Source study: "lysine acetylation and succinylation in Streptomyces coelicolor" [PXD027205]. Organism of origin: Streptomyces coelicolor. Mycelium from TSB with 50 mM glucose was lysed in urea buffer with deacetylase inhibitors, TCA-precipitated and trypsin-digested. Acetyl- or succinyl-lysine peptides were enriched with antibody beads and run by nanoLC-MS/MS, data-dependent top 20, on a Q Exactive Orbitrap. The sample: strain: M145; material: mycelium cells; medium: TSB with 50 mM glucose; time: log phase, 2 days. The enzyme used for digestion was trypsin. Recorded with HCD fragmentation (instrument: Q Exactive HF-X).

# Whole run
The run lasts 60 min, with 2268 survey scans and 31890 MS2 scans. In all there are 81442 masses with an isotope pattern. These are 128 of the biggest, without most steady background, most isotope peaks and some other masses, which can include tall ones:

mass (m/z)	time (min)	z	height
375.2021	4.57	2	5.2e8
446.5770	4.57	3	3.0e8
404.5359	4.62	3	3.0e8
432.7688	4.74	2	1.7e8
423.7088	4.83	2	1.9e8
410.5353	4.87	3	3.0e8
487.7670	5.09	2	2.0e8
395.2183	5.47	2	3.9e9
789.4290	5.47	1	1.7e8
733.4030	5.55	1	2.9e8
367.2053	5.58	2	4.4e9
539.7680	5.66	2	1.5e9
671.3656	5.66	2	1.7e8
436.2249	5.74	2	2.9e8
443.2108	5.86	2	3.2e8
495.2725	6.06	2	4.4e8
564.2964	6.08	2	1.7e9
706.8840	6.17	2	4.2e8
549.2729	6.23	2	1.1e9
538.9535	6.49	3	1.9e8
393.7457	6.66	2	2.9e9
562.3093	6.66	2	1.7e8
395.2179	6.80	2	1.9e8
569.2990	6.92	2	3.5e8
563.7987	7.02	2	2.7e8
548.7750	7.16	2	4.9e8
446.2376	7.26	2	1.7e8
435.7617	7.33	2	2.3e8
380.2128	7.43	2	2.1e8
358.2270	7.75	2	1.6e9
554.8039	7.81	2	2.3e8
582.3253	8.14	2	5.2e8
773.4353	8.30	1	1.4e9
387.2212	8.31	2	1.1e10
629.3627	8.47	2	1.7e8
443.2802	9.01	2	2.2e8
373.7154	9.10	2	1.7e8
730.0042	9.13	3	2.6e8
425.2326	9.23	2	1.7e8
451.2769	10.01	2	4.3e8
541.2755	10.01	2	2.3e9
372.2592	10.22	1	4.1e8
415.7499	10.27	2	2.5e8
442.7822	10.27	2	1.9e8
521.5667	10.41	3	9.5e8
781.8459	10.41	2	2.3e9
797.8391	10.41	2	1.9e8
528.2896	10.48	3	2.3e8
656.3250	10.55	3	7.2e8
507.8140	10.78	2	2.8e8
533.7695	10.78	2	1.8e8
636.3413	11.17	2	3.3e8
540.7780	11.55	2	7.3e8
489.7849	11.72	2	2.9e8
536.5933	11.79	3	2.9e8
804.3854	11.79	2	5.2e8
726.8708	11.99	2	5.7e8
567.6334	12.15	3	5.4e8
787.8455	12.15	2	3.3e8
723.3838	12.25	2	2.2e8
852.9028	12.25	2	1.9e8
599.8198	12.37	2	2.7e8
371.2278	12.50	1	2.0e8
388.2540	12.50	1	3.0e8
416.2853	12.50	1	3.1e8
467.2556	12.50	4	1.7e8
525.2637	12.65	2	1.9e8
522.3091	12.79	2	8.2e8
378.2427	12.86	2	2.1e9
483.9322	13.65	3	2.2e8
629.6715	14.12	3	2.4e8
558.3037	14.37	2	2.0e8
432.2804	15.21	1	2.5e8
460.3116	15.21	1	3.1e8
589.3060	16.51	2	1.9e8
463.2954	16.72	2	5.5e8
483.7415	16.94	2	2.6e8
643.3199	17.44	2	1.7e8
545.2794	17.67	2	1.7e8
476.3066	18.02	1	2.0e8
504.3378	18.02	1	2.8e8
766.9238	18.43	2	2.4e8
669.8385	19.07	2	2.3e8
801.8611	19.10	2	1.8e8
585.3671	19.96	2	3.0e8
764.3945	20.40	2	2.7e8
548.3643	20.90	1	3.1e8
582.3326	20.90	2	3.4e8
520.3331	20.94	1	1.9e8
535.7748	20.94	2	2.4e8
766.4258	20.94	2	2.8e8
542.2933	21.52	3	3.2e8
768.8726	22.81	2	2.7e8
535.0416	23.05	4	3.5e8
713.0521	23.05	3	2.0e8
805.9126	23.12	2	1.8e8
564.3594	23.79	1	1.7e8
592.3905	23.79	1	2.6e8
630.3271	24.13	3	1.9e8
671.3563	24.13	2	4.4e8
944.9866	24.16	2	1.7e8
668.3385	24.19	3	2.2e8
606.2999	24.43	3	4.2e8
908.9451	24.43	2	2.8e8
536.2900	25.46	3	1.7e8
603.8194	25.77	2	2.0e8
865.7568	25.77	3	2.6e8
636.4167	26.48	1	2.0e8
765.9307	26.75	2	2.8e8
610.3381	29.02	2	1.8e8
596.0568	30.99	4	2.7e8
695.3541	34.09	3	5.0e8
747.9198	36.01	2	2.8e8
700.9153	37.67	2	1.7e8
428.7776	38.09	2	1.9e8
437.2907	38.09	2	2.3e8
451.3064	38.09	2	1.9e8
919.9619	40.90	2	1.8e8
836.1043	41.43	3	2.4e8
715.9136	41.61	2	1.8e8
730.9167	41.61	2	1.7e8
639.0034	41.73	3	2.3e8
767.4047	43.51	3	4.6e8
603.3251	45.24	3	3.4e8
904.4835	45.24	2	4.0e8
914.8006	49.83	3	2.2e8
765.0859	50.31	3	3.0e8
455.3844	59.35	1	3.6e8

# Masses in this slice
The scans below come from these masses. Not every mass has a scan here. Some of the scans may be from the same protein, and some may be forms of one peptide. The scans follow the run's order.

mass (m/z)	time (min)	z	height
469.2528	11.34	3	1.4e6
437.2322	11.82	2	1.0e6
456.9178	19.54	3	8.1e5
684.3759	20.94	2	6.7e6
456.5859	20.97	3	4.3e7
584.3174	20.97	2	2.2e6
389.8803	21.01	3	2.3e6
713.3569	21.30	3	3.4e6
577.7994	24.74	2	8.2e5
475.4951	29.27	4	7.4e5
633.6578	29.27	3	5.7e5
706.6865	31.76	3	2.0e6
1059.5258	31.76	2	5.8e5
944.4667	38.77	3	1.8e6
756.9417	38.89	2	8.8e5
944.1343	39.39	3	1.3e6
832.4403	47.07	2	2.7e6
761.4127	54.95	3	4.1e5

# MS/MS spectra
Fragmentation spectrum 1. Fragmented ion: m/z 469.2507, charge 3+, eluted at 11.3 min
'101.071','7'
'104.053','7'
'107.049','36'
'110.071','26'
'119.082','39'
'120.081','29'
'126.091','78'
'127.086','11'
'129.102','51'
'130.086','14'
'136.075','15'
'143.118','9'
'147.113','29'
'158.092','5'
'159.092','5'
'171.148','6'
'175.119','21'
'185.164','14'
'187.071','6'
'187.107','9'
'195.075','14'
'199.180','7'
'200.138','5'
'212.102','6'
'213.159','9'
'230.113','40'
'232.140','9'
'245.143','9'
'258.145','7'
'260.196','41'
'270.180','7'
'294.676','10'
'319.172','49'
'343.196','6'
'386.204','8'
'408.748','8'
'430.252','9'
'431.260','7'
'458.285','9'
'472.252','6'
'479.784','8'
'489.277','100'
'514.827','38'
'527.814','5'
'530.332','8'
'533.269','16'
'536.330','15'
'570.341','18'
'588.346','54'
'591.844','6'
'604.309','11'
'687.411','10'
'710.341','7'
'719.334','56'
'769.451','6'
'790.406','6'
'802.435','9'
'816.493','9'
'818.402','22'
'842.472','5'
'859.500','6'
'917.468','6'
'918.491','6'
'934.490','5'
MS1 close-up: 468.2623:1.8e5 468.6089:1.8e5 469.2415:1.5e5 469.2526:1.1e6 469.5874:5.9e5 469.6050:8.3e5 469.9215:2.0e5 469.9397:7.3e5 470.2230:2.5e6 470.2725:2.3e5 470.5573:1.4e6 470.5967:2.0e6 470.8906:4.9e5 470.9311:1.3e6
Annotation:
175.119	y1
232.140	y2
319.172	y3
489.277	y4
245.143	y4(2+)
588.346	y5
294.676	y5(2+)
687.411	y6
802.435	y7
200.138	b2
386.204	b4
533.269	b5
604.309	b6
719.334	b7
818.402	b8
917.468	b9
158.092	y1-17
472.252	y4-17
570.341	y5-18
120.081	b3-18(2+)
790.406	a8
187.071	internal GE
258.145	internal K[Acetyl]S
270.180	internal VK[Acetyl]
126.091	immonium K(ac)-17
143.118	immonium K(ac)
Candidates, best first:
- KAGEFADVVK[Acetyl]SGR	99%
From: Fumarate hydratase class II (fumC, Q9FBN6)

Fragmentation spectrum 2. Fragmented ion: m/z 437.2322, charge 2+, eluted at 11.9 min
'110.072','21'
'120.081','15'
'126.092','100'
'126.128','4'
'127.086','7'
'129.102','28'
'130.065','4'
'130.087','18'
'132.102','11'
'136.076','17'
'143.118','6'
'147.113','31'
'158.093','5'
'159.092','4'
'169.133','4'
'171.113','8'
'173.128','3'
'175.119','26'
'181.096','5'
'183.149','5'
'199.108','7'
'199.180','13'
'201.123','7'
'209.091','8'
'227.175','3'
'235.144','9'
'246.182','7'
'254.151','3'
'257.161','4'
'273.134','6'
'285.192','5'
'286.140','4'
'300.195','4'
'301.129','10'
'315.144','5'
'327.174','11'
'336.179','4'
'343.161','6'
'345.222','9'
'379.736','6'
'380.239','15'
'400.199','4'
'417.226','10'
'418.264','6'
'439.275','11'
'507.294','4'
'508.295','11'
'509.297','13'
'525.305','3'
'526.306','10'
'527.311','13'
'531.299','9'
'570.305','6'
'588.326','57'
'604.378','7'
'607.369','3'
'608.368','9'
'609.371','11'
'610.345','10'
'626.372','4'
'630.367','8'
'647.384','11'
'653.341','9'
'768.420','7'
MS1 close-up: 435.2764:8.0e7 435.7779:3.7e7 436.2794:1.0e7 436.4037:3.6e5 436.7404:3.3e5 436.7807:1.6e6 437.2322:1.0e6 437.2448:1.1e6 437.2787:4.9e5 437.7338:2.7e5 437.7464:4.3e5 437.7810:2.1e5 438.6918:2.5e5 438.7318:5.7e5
Annotation:
175.119	y1
345.222	y3
531.299	y4
588.326	y5
286.140	b2
343.161	b3
158.093	y1-17
257.161	y2-17
126.092	immonium K(ac)-17
143.118	immonium K(ac)
159.092	immonium W
Candidates, best first:
- DK[Acetyl]GWAVR	65%
From: RNA polymerase sigma factor (sigH, Q9RIT0), if the peptide is right

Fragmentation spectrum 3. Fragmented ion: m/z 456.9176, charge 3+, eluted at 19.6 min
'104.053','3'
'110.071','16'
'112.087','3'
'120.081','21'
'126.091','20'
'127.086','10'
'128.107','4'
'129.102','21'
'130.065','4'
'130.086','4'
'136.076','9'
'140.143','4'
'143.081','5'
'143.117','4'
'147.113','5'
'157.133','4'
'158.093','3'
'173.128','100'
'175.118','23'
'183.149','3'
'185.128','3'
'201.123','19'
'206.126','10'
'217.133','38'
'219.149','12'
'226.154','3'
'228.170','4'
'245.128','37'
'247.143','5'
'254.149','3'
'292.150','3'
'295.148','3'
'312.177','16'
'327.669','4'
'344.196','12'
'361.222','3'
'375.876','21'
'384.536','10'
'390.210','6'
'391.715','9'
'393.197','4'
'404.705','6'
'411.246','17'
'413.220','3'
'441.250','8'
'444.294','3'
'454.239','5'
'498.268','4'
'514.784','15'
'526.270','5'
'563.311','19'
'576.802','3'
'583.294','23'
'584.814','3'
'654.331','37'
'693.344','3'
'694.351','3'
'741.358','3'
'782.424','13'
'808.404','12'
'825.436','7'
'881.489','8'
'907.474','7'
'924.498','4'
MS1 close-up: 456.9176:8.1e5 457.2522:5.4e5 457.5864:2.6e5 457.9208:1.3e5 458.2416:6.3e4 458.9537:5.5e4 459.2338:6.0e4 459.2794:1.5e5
Annotation: nothing assigned
Candidates, best first: unidentified

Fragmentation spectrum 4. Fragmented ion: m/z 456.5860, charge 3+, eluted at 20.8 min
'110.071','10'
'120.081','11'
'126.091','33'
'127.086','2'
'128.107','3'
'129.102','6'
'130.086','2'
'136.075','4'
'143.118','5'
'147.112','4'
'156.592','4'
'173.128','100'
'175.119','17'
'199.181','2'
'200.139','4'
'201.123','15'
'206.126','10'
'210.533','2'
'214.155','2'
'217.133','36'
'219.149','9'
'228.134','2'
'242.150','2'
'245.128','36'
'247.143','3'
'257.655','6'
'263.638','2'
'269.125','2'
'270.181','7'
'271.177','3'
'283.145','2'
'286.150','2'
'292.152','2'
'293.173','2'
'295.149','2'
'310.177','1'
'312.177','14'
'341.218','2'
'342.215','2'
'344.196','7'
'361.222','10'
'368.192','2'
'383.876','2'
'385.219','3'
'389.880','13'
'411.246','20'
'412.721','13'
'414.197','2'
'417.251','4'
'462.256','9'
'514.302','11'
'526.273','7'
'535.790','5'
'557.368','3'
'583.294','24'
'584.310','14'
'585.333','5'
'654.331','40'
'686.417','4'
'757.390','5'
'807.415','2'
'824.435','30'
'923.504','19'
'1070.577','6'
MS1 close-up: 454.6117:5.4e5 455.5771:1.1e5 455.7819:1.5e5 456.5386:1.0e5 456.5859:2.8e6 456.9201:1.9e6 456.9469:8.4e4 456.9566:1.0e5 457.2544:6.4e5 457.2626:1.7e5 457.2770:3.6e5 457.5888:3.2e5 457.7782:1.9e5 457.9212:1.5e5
Annotation:
175.119	y1
312.177	y2
156.592	y2(2+)
411.246	y3
206.126	y3(2+)
526.273	y4
263.638	y4(2+)
583.294	y5
292.152	y5(2+)
654.331	y6
824.435	y7
412.721	y7(2+)
923.504	y8
462.256	y8(2+)
1070.577	y9
535.790	y9(2+)
389.880	y10(3+)
201.123	b2
295.149	y2-17
283.145	y5-18(2+)
807.415	y7-17
173.128	a2
270.181	a3
214.155	internal K[Acetyl]A-28
217.133	internal PF-28
219.149	internal FV-28
242.150	internal K[Acetyl]A
245.128	internal PF
247.143	internal FV
341.218	internal VK[Acetyl]A
344.196	internal PFV
414.197	internal K[Acetyl]AGD
417.251	internal FVK[Acetyl]
514.302	internal PFVK[Acetyl]
110.071	immonium H
120.081	immonium F
126.091	immonium K(ac)-17
143.118	immonium K(ac)
Candidates, best first:
- SLPFVK[Acetyl]AGDVHR	99%
From: Possible binding-protein-dependent transport lipoprotein (SCO7399, Q9L178)

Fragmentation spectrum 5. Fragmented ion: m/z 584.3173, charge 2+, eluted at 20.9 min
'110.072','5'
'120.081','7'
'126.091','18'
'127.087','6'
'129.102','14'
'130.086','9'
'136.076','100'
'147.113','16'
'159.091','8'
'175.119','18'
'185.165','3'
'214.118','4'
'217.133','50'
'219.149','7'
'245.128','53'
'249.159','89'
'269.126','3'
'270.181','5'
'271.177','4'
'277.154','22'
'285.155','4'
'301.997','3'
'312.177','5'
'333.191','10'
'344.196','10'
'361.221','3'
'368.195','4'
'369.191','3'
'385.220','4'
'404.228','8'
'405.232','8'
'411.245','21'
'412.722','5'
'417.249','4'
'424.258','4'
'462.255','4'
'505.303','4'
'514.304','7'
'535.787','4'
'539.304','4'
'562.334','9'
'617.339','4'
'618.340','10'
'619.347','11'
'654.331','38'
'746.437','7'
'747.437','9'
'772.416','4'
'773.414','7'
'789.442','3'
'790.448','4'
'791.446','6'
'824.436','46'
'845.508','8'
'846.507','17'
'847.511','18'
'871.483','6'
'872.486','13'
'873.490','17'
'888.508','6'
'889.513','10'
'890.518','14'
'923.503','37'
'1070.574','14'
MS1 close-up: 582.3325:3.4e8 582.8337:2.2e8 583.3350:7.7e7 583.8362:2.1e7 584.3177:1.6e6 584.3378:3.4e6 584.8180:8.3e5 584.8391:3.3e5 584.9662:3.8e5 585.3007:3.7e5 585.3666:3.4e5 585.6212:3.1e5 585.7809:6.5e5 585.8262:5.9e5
Relative to scan 4, the neutral mass is about 200.12 Da lighter. The two peak together, so the shorter may have broken off the longer in the ion source. Shared peaks include scan 4's y3, y6, y7, y7(2+), y8, y8(2+), y9 and y9(2+).
Annotation:
175.119	y1
312.177	y2
411.245	y3
654.331	y6
824.436	y7
412.722	y7(2+)
923.503	y8
462.255	y8(2+)
1070.574	y9
535.787	y9(2+)
245.128	b2
344.196	b3
514.304	b4
217.133	a2
417.249	internal FVK[Acetyl]
110.072	immonium H
120.081	immonium F
126.091	immonium K(ac)-17
Candidates, best first:
- PFVK[Acetyl]AGDVHR	99%
From: Possible binding-protein-dependent transport lipoprotein (SCO7399, Q9L178)

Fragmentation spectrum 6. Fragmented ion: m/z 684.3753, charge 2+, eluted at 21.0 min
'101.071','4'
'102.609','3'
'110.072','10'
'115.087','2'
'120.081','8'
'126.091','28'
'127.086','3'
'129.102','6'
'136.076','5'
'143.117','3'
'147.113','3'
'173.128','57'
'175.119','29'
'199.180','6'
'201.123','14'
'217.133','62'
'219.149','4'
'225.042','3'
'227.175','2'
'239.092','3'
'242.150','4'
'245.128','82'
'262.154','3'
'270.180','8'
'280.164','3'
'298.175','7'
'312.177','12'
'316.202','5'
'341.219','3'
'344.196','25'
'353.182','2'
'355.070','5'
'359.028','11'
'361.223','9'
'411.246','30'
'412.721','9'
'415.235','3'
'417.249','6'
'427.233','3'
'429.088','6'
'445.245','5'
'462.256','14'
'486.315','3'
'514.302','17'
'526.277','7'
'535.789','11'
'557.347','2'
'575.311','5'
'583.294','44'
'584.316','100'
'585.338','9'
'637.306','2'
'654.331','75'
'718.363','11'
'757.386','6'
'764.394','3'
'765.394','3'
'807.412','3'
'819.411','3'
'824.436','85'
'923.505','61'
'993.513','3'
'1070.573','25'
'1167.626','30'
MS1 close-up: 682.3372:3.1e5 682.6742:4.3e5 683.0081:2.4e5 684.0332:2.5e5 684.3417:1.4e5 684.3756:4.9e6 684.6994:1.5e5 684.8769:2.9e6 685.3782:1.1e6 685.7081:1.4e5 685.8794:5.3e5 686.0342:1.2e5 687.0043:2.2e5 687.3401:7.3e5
The same neutral mass as scan 4, in a different charge state and at about the same time. Recurring here: that scan's y5, y6, y7, y7(2+), y8, y8(2+), y9 and y9(2+).
Annotation:
175.119	y1
312.177	y2
411.246	y3
526.277	y4
583.294	y5
654.331	y6
824.436	y7
412.721	y7(2+)
923.505	y8
462.256	y8(2+)
1070.573	y9
535.789	y9(2+)
1167.626	y10
584.316	y10(2+)
201.123	b2
298.175	b3
445.245	b4
637.306	y6-17
807.412	y7-17
575.311	y10-18(2+)
280.164	b3-18
427.233	b4-18
173.128	a2
270.180	a3
417.249	a4
217.133	internal PF-28
242.150	internal K[Acetyl]A
245.128	internal PF
341.219	internal VK[Acetyl]A
344.196	internal PFV
514.302	internal PFVK[Acetyl]
585.338	internal PFVK[Acetyl]A
110.072	immonium H
120.081	immonium F
126.091	immonium K(ac)-17
143.117	immonium K(ac)
Candidates, best first:
- SLPFVK[Acetyl]AGDVHR	99%
From: Possible binding-protein-dependent transport lipoprotein (SCO7399, Q9L178)

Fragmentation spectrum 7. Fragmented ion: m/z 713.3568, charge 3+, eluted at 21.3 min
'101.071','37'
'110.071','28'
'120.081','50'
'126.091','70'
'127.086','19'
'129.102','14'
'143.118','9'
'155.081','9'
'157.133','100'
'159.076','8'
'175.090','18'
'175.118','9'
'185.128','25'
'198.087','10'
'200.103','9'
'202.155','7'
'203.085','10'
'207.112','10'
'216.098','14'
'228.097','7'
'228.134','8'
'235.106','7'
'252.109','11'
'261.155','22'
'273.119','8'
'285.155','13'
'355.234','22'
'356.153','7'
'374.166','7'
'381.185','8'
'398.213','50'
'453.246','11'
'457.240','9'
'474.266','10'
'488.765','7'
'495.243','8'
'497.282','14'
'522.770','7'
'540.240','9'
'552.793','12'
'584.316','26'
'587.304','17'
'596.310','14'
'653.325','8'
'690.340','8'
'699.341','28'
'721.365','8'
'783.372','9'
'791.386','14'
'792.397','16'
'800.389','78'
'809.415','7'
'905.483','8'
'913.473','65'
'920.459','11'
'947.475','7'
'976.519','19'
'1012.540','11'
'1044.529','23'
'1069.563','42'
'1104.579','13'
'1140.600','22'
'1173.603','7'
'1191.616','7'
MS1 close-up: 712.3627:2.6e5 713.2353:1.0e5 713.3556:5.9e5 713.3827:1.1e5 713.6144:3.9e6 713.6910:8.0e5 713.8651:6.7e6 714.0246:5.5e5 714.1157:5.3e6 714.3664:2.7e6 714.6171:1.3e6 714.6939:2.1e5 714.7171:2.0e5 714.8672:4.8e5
Annotation:
175.118	y1
474.266	y4
690.340	y6
791.386	y7
947.475	y9
1044.529	y10
522.770	y10(2+)
203.085	b2
273.119	y2-17
457.240	y4-17
175.090	a2
110.071	immonium H
126.091	immonium K(ac)-17
143.118	immonium K(ac)
Candidates, best first:
- AMEEAAK[Acetyl]HIAPGVTTDALDR	85%
From: Methionine aminopeptidase (map, Q9RKR2)

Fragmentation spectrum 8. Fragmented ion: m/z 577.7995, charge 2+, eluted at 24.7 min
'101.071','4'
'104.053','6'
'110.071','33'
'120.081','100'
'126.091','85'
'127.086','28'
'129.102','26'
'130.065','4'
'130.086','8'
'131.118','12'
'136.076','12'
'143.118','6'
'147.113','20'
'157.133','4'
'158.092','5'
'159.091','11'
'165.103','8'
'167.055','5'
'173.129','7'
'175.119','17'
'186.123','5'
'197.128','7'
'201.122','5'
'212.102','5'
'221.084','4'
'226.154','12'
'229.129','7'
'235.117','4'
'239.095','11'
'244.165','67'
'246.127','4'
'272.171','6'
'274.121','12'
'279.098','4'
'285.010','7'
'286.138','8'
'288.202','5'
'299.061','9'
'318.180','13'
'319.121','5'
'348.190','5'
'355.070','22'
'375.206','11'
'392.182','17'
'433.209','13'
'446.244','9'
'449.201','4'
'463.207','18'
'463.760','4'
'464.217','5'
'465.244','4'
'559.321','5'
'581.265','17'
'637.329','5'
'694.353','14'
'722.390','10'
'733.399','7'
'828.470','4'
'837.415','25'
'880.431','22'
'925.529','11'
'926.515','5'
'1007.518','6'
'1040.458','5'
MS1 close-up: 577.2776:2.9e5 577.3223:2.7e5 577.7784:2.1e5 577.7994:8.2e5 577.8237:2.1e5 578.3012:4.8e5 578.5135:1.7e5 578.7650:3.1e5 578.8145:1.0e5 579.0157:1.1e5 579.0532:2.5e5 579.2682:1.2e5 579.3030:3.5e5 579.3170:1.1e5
Annotation:
147.113	y1
244.165	y2
375.206	y3
446.244	y4
559.321	y5
722.390	y6
837.415	y7
1007.518	y8
318.180	b2
433.209	b3
129.102	y1-18
130.086	y1-17
226.154	y2-18
348.190	internal YIA
392.182	internal DYI
449.201	internal K[Acetyl]DY
104.053	immonium M
120.081	immonium F
126.091	immonium K(ac)-17
136.076	immonium Y
143.118	immonium K(ac)
Candidates, best first:
- FK[Acetyl]DYIAMPK	99%
From: GTP pyrophosphokinase (relA, P52560)

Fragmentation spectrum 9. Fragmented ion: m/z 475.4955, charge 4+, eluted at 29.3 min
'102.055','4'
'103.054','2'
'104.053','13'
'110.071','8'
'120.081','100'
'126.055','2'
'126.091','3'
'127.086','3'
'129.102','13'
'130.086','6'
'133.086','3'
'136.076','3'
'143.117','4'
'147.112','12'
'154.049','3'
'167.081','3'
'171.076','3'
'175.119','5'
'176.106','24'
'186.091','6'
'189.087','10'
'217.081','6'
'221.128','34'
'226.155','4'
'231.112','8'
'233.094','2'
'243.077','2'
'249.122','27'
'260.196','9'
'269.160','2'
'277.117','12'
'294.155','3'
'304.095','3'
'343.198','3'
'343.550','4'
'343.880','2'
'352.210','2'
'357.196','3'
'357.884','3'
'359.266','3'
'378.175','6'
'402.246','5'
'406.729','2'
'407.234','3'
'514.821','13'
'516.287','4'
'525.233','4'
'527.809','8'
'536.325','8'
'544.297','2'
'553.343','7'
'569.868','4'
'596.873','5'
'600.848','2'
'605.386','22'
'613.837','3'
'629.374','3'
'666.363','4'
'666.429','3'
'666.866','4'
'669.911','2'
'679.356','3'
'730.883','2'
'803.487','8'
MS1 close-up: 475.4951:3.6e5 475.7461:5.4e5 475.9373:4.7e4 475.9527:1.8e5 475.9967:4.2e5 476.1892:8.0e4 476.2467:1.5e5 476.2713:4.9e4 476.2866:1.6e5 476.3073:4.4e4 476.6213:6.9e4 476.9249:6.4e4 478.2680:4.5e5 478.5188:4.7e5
Annotation: nothing assigned
Candidates, best first: no confident match

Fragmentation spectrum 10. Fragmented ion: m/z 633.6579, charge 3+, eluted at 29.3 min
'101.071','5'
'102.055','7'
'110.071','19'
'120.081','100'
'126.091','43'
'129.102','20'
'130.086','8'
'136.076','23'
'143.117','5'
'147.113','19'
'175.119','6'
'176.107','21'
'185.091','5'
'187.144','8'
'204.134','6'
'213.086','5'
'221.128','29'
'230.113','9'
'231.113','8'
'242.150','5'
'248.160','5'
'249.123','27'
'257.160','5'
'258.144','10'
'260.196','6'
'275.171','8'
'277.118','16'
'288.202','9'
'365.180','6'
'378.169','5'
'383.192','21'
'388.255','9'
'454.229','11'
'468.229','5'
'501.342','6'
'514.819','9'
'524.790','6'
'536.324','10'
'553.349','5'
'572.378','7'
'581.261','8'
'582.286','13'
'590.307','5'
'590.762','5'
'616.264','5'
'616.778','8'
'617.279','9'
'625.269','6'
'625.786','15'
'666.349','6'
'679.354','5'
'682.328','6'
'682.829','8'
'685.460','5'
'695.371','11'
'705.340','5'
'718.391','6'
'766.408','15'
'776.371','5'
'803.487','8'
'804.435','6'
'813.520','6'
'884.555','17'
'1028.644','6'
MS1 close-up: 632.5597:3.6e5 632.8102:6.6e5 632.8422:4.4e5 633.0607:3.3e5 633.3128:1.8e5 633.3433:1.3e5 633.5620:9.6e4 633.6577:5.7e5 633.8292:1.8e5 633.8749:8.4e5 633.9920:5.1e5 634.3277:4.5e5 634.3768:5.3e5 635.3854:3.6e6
Annotation: nothing assigned
Candidates, best first: unidentified

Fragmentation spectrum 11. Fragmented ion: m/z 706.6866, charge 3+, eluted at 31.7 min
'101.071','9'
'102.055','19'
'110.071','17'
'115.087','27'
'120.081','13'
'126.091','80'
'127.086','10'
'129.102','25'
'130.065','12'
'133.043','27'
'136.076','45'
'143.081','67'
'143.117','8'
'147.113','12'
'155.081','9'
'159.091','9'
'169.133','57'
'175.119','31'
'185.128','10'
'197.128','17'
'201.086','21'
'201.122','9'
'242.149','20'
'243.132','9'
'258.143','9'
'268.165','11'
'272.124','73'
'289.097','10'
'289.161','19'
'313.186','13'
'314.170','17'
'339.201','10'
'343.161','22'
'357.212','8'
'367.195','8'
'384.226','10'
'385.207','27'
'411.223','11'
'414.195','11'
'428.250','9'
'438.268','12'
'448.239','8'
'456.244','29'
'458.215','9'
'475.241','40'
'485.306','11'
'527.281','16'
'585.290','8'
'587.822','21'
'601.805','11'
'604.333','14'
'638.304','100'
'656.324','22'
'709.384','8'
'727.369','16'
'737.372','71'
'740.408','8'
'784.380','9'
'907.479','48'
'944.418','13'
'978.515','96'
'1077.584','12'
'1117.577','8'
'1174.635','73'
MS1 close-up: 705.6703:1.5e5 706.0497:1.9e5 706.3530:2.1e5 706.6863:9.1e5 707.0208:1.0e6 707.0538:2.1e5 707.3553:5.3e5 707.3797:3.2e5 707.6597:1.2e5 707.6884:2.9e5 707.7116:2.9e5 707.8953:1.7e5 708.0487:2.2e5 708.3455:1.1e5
Annotation:
175.119	y1
289.161	y2
475.241	y3
638.304	y4
737.372	y5
907.479	y6
978.515	y7
1077.584	y8
1174.635	y9
587.822	y9(2+)
143.081	b2
272.124	b3
385.207	b4
456.244	b5
527.281	b6
656.324	b7
727.369	b8
784.380	b9
944.418	b10
458.215	y3-17
367.195	b4-18
115.087	a2
357.212	a4
428.250	a5
169.133	internal PV-28
185.128	internal LA
197.128	internal PV
201.086	internal AE
242.149	internal AK[Acetyl]
243.132	internal EL
268.165	internal PVA
289.097	internal AGC[Carbamidomethyl]
314.170	internal AEL
343.161	internal AAEA
438.268	internal PVAK[Acetyl]
102.055	immonium E
126.091	immonium K(ac)-17
133.043	immonium C(cam)
136.076	immonium Y
143.117	immonium K(ac)
159.091	immonium W
Candidates, best first:
- AAELAAEAGC[Carbamidomethyl]PVAK[Acetyl]VYWNR	99%
From: 1D-myo-inositol 2-acetamido-2-deoxy-alpha-D-glucopyranoside deacetylase (mshB, Q9F344)

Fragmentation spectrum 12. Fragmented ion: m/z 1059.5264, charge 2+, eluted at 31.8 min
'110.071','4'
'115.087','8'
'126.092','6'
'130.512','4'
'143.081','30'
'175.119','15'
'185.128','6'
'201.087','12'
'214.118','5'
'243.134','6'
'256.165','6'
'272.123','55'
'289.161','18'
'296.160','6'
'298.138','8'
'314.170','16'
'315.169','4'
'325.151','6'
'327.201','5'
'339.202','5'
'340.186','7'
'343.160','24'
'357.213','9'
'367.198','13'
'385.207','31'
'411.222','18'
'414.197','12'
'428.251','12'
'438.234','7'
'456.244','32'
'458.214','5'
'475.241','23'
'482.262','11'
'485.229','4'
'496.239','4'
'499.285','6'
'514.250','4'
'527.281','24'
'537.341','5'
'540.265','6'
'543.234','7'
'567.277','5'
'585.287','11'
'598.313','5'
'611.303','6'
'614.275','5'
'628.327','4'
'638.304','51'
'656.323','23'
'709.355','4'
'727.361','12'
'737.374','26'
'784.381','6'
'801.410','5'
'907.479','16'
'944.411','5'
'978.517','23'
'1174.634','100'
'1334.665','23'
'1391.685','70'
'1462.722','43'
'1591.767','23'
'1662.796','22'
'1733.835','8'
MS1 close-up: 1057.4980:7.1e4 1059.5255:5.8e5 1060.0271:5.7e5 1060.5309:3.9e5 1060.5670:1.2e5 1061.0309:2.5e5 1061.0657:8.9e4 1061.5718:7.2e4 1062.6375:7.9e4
The same neutral mass as scan 11, at another charge and at about the same time. Recurring here: that scan's y1, y2, y3, y4, y5, y6, y7 and y9.
Annotation:
175.119	y1
289.161	y2
475.241	y3
638.304	y4
737.374	y5
907.479	y6
978.517	y7
1174.634	y9
1334.665	y10
1391.685	y11
1462.722	y12
1591.767	y13
1662.796	y14
1733.835	y15
143.081	b2
272.123	b3
385.207	b4
456.244	b5
527.281	b6
656.323	b7
727.361	b8
784.381	b9
944.411	b10
458.214	y3-17
367.198	b4-18
438.234	b5-18
709.355	b8-18
115.087	a2
357.213	a4
428.251	a5
499.285	a6
628.327	a7
185.128	internal LA
201.087	internal AE
243.134	internal EL
256.165	internal LAA
296.160	internal AEL-18
314.170	internal AEL
343.160	internal AAEA
537.341	internal PVAK[Acetyl]V
126.092	immonium K(ac)-17
Candidates, best first:
- AAELAAEAGC[Carbamidomethyl]PVAK[Acetyl]VYWNR	99%
From: 1D-myo-inositol 2-acetamido-2-deoxy-alpha-D-glucopyranoside deacetylase (mshB, Q9F344)

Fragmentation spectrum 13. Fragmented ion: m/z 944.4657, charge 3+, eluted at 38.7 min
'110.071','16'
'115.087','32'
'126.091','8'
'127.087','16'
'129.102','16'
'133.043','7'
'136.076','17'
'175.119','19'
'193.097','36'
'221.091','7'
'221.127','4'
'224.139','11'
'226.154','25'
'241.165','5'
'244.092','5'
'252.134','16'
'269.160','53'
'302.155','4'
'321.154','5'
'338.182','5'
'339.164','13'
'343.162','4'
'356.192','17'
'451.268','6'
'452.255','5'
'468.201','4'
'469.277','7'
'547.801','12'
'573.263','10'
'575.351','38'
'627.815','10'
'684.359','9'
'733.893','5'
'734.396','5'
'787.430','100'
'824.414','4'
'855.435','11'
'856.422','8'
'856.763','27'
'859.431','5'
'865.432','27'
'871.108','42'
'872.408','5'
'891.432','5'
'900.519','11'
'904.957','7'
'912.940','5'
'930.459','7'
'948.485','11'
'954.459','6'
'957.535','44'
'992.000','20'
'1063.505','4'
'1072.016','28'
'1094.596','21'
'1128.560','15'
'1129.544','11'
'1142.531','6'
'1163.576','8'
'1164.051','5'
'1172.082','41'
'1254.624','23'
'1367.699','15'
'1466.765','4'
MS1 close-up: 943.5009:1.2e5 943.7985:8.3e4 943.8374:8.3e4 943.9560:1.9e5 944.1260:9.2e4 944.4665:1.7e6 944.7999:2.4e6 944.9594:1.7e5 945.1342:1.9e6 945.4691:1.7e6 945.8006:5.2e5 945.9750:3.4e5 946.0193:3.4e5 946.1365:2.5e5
Annotation:
175.119	y1
575.351	y5
787.430	y7
900.519	y8
957.535	y9
1094.596	y10
547.801	y10(2+)
1254.624	y11
627.815	y11(2+)
1367.699	y12
684.359	y12(2+)
1466.765	y13
733.893	y13(2+)
855.435	y15(2+)
948.485	y17(2+)
992.000	y18(2+)
1072.016	y19(2+)
1128.560	y20(2+)
1172.082	y21(2+)
221.091	b2
1063.505	y19-17(2+)
193.097	a2
244.092	internal NE
343.162	internal VNE
468.201	internal IC[Carbamidomethyl]HG
110.071	immonium H
126.091	immonium K(ac)-17
133.043	immonium C(cam)
136.076	immonium Y
734.396	y13(2+) isotope
Candidates, best first:
- GYPK[Acetyl]SLC[Carbamidomethyl]SSVNEVIC[Carbamidomethyl]HGIPDSTVLR picked at isotope +1	99%
From: Methionine aminopeptidase (map, Q9RKR2)

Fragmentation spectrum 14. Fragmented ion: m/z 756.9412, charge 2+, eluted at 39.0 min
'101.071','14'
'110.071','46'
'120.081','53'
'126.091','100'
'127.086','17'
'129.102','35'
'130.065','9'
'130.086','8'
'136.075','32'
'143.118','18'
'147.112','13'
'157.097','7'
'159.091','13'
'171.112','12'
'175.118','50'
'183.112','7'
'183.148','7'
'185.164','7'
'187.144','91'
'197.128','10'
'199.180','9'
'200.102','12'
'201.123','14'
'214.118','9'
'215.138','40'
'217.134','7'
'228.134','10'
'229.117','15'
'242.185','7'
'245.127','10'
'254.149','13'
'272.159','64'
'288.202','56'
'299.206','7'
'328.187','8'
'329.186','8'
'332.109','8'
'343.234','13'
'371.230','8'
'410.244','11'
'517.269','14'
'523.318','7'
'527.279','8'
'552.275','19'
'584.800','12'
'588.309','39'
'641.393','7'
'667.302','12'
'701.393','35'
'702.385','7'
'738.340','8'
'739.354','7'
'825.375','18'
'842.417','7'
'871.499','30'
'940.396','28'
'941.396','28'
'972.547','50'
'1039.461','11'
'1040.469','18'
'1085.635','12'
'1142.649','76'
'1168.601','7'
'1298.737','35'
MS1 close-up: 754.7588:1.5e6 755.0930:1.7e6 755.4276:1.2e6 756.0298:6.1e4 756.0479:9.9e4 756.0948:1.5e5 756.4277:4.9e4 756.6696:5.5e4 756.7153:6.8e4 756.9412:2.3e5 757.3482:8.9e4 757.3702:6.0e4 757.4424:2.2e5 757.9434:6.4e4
Annotation:
175.118	y1
288.202	y2
517.269	y4
588.309	y5
701.393	y6
871.499	y7
972.547	y8
1085.635	y9
1142.649	y10
1298.737	y12
215.138	b2
272.159	b3
371.230	b4
197.128	b2-18
254.149	b3-18
410.244	b5-18
523.318	b6-18
187.144	a2
343.234	a4
129.102	internal GV-28
157.097	internal GV
171.112	internal IG
201.123	internal DL-28
214.118	internal GVG
229.117	internal DL
126.091	immonium K(ac)-17
143.118	immonium K(ac)
Candidates, best first:
- TIGVGLTK[Acetyl]IANDLR	99%
From: Fumarate hydratase class II (fumC, Q9FBN6)

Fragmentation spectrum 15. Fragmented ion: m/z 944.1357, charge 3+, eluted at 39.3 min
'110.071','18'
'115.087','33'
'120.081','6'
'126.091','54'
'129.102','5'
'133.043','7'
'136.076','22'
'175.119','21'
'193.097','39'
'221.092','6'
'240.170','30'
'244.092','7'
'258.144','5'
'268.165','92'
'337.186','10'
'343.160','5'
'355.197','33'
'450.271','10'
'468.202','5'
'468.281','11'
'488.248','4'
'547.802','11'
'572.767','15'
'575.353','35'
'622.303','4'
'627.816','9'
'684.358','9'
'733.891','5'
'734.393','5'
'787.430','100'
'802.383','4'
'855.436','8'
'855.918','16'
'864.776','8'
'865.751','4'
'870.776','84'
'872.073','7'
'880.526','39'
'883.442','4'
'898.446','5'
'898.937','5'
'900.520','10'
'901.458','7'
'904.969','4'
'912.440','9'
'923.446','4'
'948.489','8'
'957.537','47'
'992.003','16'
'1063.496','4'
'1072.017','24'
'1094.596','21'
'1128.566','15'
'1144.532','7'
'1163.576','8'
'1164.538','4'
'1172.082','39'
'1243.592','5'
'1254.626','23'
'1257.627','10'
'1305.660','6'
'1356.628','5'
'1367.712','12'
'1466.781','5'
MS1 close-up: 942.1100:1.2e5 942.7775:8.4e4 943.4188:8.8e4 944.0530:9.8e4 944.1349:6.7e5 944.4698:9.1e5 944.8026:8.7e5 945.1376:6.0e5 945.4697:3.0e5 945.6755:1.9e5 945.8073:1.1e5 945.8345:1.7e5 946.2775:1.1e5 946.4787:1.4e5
Annotation:
175.119	y1
575.353	y5
787.430	y7
900.520	y8
957.537	y9
1094.596	y10
547.802	y10(2+)
1254.626	y11
627.816	y11(2+)
1367.712	y12
684.358	y12(2+)
1466.781	y13
733.891	y13(2+)
855.436	y15(2+)
904.969	y16(2+)
948.489	y17(2+)
992.003	y18(2+)
1072.017	y19(2+)
1128.566	y20(2+)
1172.082	y21(2+)
1305.660	y23(2+)
870.776	y23(3+)
221.092	b2
488.248	b4
1063.496	y19-17(2+)
1163.576	y21-17(2+)
193.097	a2
240.170	internal PK[Acetyl]-28
244.092	internal NE
258.144	internal K[Acetyl]S
268.165	internal PK[Acetyl]
337.186	internal PK[Acetyl]S-18
343.160	internal VNE
355.197	internal PK[Acetyl]S
468.202	internal IC[Carbamidomethyl]HG
468.281	internal PK[Acetyl]SL
110.071	immonium H
126.091	immonium K(ac)-17
133.043	immonium C(cam)
136.076	immonium Y
734.393	y13(2+) isotope
Candidates, best first:
- GYPK[Acetyl]SLC[Carbamidomethyl]SSVNEVIC[Carbamidomethyl]HGIPDSTVLR	99%
From: Methionine aminopeptidase (map, Q9RKR2)

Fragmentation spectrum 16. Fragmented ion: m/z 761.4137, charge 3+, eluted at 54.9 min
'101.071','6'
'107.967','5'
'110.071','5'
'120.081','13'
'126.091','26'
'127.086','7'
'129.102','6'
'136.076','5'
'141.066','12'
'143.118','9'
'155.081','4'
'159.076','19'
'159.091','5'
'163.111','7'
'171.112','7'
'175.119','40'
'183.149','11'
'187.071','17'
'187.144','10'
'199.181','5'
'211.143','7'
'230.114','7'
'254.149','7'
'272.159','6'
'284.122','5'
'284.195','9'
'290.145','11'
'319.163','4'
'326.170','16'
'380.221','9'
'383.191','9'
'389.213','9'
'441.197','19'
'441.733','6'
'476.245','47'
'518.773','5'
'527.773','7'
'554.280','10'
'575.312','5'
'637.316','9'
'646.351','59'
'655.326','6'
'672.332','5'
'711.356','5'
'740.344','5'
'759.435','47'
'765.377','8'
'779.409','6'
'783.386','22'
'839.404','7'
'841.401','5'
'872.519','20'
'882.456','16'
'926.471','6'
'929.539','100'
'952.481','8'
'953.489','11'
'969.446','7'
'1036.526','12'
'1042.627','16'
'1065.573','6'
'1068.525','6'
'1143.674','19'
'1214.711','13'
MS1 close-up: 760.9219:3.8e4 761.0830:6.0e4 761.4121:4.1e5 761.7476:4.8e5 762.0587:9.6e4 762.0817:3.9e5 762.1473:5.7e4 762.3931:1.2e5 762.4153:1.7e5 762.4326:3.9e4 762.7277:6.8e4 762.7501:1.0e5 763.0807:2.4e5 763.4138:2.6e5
Annotation:
175.119	y1
290.145	y2
389.213	y3
476.245	y4
646.351	y5
759.435	y6
380.221	y6(2+)
872.519	y7
929.539	y8
1042.627	y9
1143.674	y10
1214.711	y11
187.071	b2
284.122	b3
740.344	b7
969.446	b9
1068.525	b10
230.114	y4-17(2+)
159.076	a2
171.112	internal VA
183.149	internal PL-28
211.143	internal PL
254.149	internal VAT-18
272.159	internal VAT
284.195	internal IK[Acetyl]
326.170	internal PLD
441.197	internal PLDD
554.280	internal PLDDL
655.326	internal PLDDLT
101.071	immonium Q
126.091	immonium K(ac)-17
143.118	immonium K(ac)
Candidates, best first:
- GEPLDDLTQVATIGLIK[Acetyl]SVDR	99%
From: RNA polymerase sigma factor (sigH, Q9RIT0)

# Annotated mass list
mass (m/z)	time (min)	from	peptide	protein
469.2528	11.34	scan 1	KAGEFADVVK[Acetyl]SGR	fumC
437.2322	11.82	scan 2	DK[Acetyl]GWAVR (uncertain)	sigH, if the peptide is right
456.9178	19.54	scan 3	unknown	-
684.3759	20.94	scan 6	SLPFVK[Acetyl]AGDVHR	Possible binding-protein-dependent transport lipoprotein (Q9L178)
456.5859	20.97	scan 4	SLPFVK[Acetyl]AGDVHR	Possible binding-protein-dependent transport lipoprotein (Q9L178)
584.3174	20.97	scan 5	PFVK[Acetyl]AGDVHR	Possible binding-protein-dependent transport lipoprotein (Q9L178)
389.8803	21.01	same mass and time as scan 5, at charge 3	PFVK[Acetyl]AGDVHR	Possible binding-protein-dependent transport lipoprotein (Q9L178)
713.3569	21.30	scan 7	AMEEAAK[Acetyl]HIAPGVTTDALDR	map
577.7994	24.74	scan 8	FK[Acetyl]DYIAMPK	relA
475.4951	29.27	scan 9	unknown	-
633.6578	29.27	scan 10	unknown	-
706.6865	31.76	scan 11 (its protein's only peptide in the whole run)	AAELAAEAGC[Carbamidomethyl]PVAK[Acetyl]VYWNR	mshB (rests on one peptide)
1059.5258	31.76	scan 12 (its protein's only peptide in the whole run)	AAELAAEAGC[Carbamidomethyl]PVAK[Acetyl]VYWNR	mshB (rests on one peptide)
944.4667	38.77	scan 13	GYPK[Acetyl]SLC[Carbamidomethyl]SSVNEVIC[Carbamidomethyl]HGIPDSTVLR picked at isotope +1	map
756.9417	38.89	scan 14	TIGVGLTK[Acetyl]IANDLR	fumC
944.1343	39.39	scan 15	GYPK[Acetyl]SLC[Carbamidomethyl]SSVNEVIC[Carbamidomethyl]HGIPDSTVLR	map
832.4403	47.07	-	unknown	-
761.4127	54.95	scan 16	GEPLDDLTQVATIGLIK[Acetyl]SVDR	sigH

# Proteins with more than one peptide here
- Scans 1 and 14: 2 peptides of Fumarate hydratase class II (fumC, Q9FBN6). These scans cover residues 168-180 and 277-290 of its 461 residues.
- Scans 4, 5 and 6: 2 peptides of Possible binding-protein-dependent transport lipoprotein (SCO7399, Q9L178). These scans cover residues 289-300 of its 327 residues.
- Scans 7, 13 and 15: 2 peptides of Methionine aminopeptidase (map, Q9RKR2). These scans cover residues 60-79 and 99-123 of its 285 residues.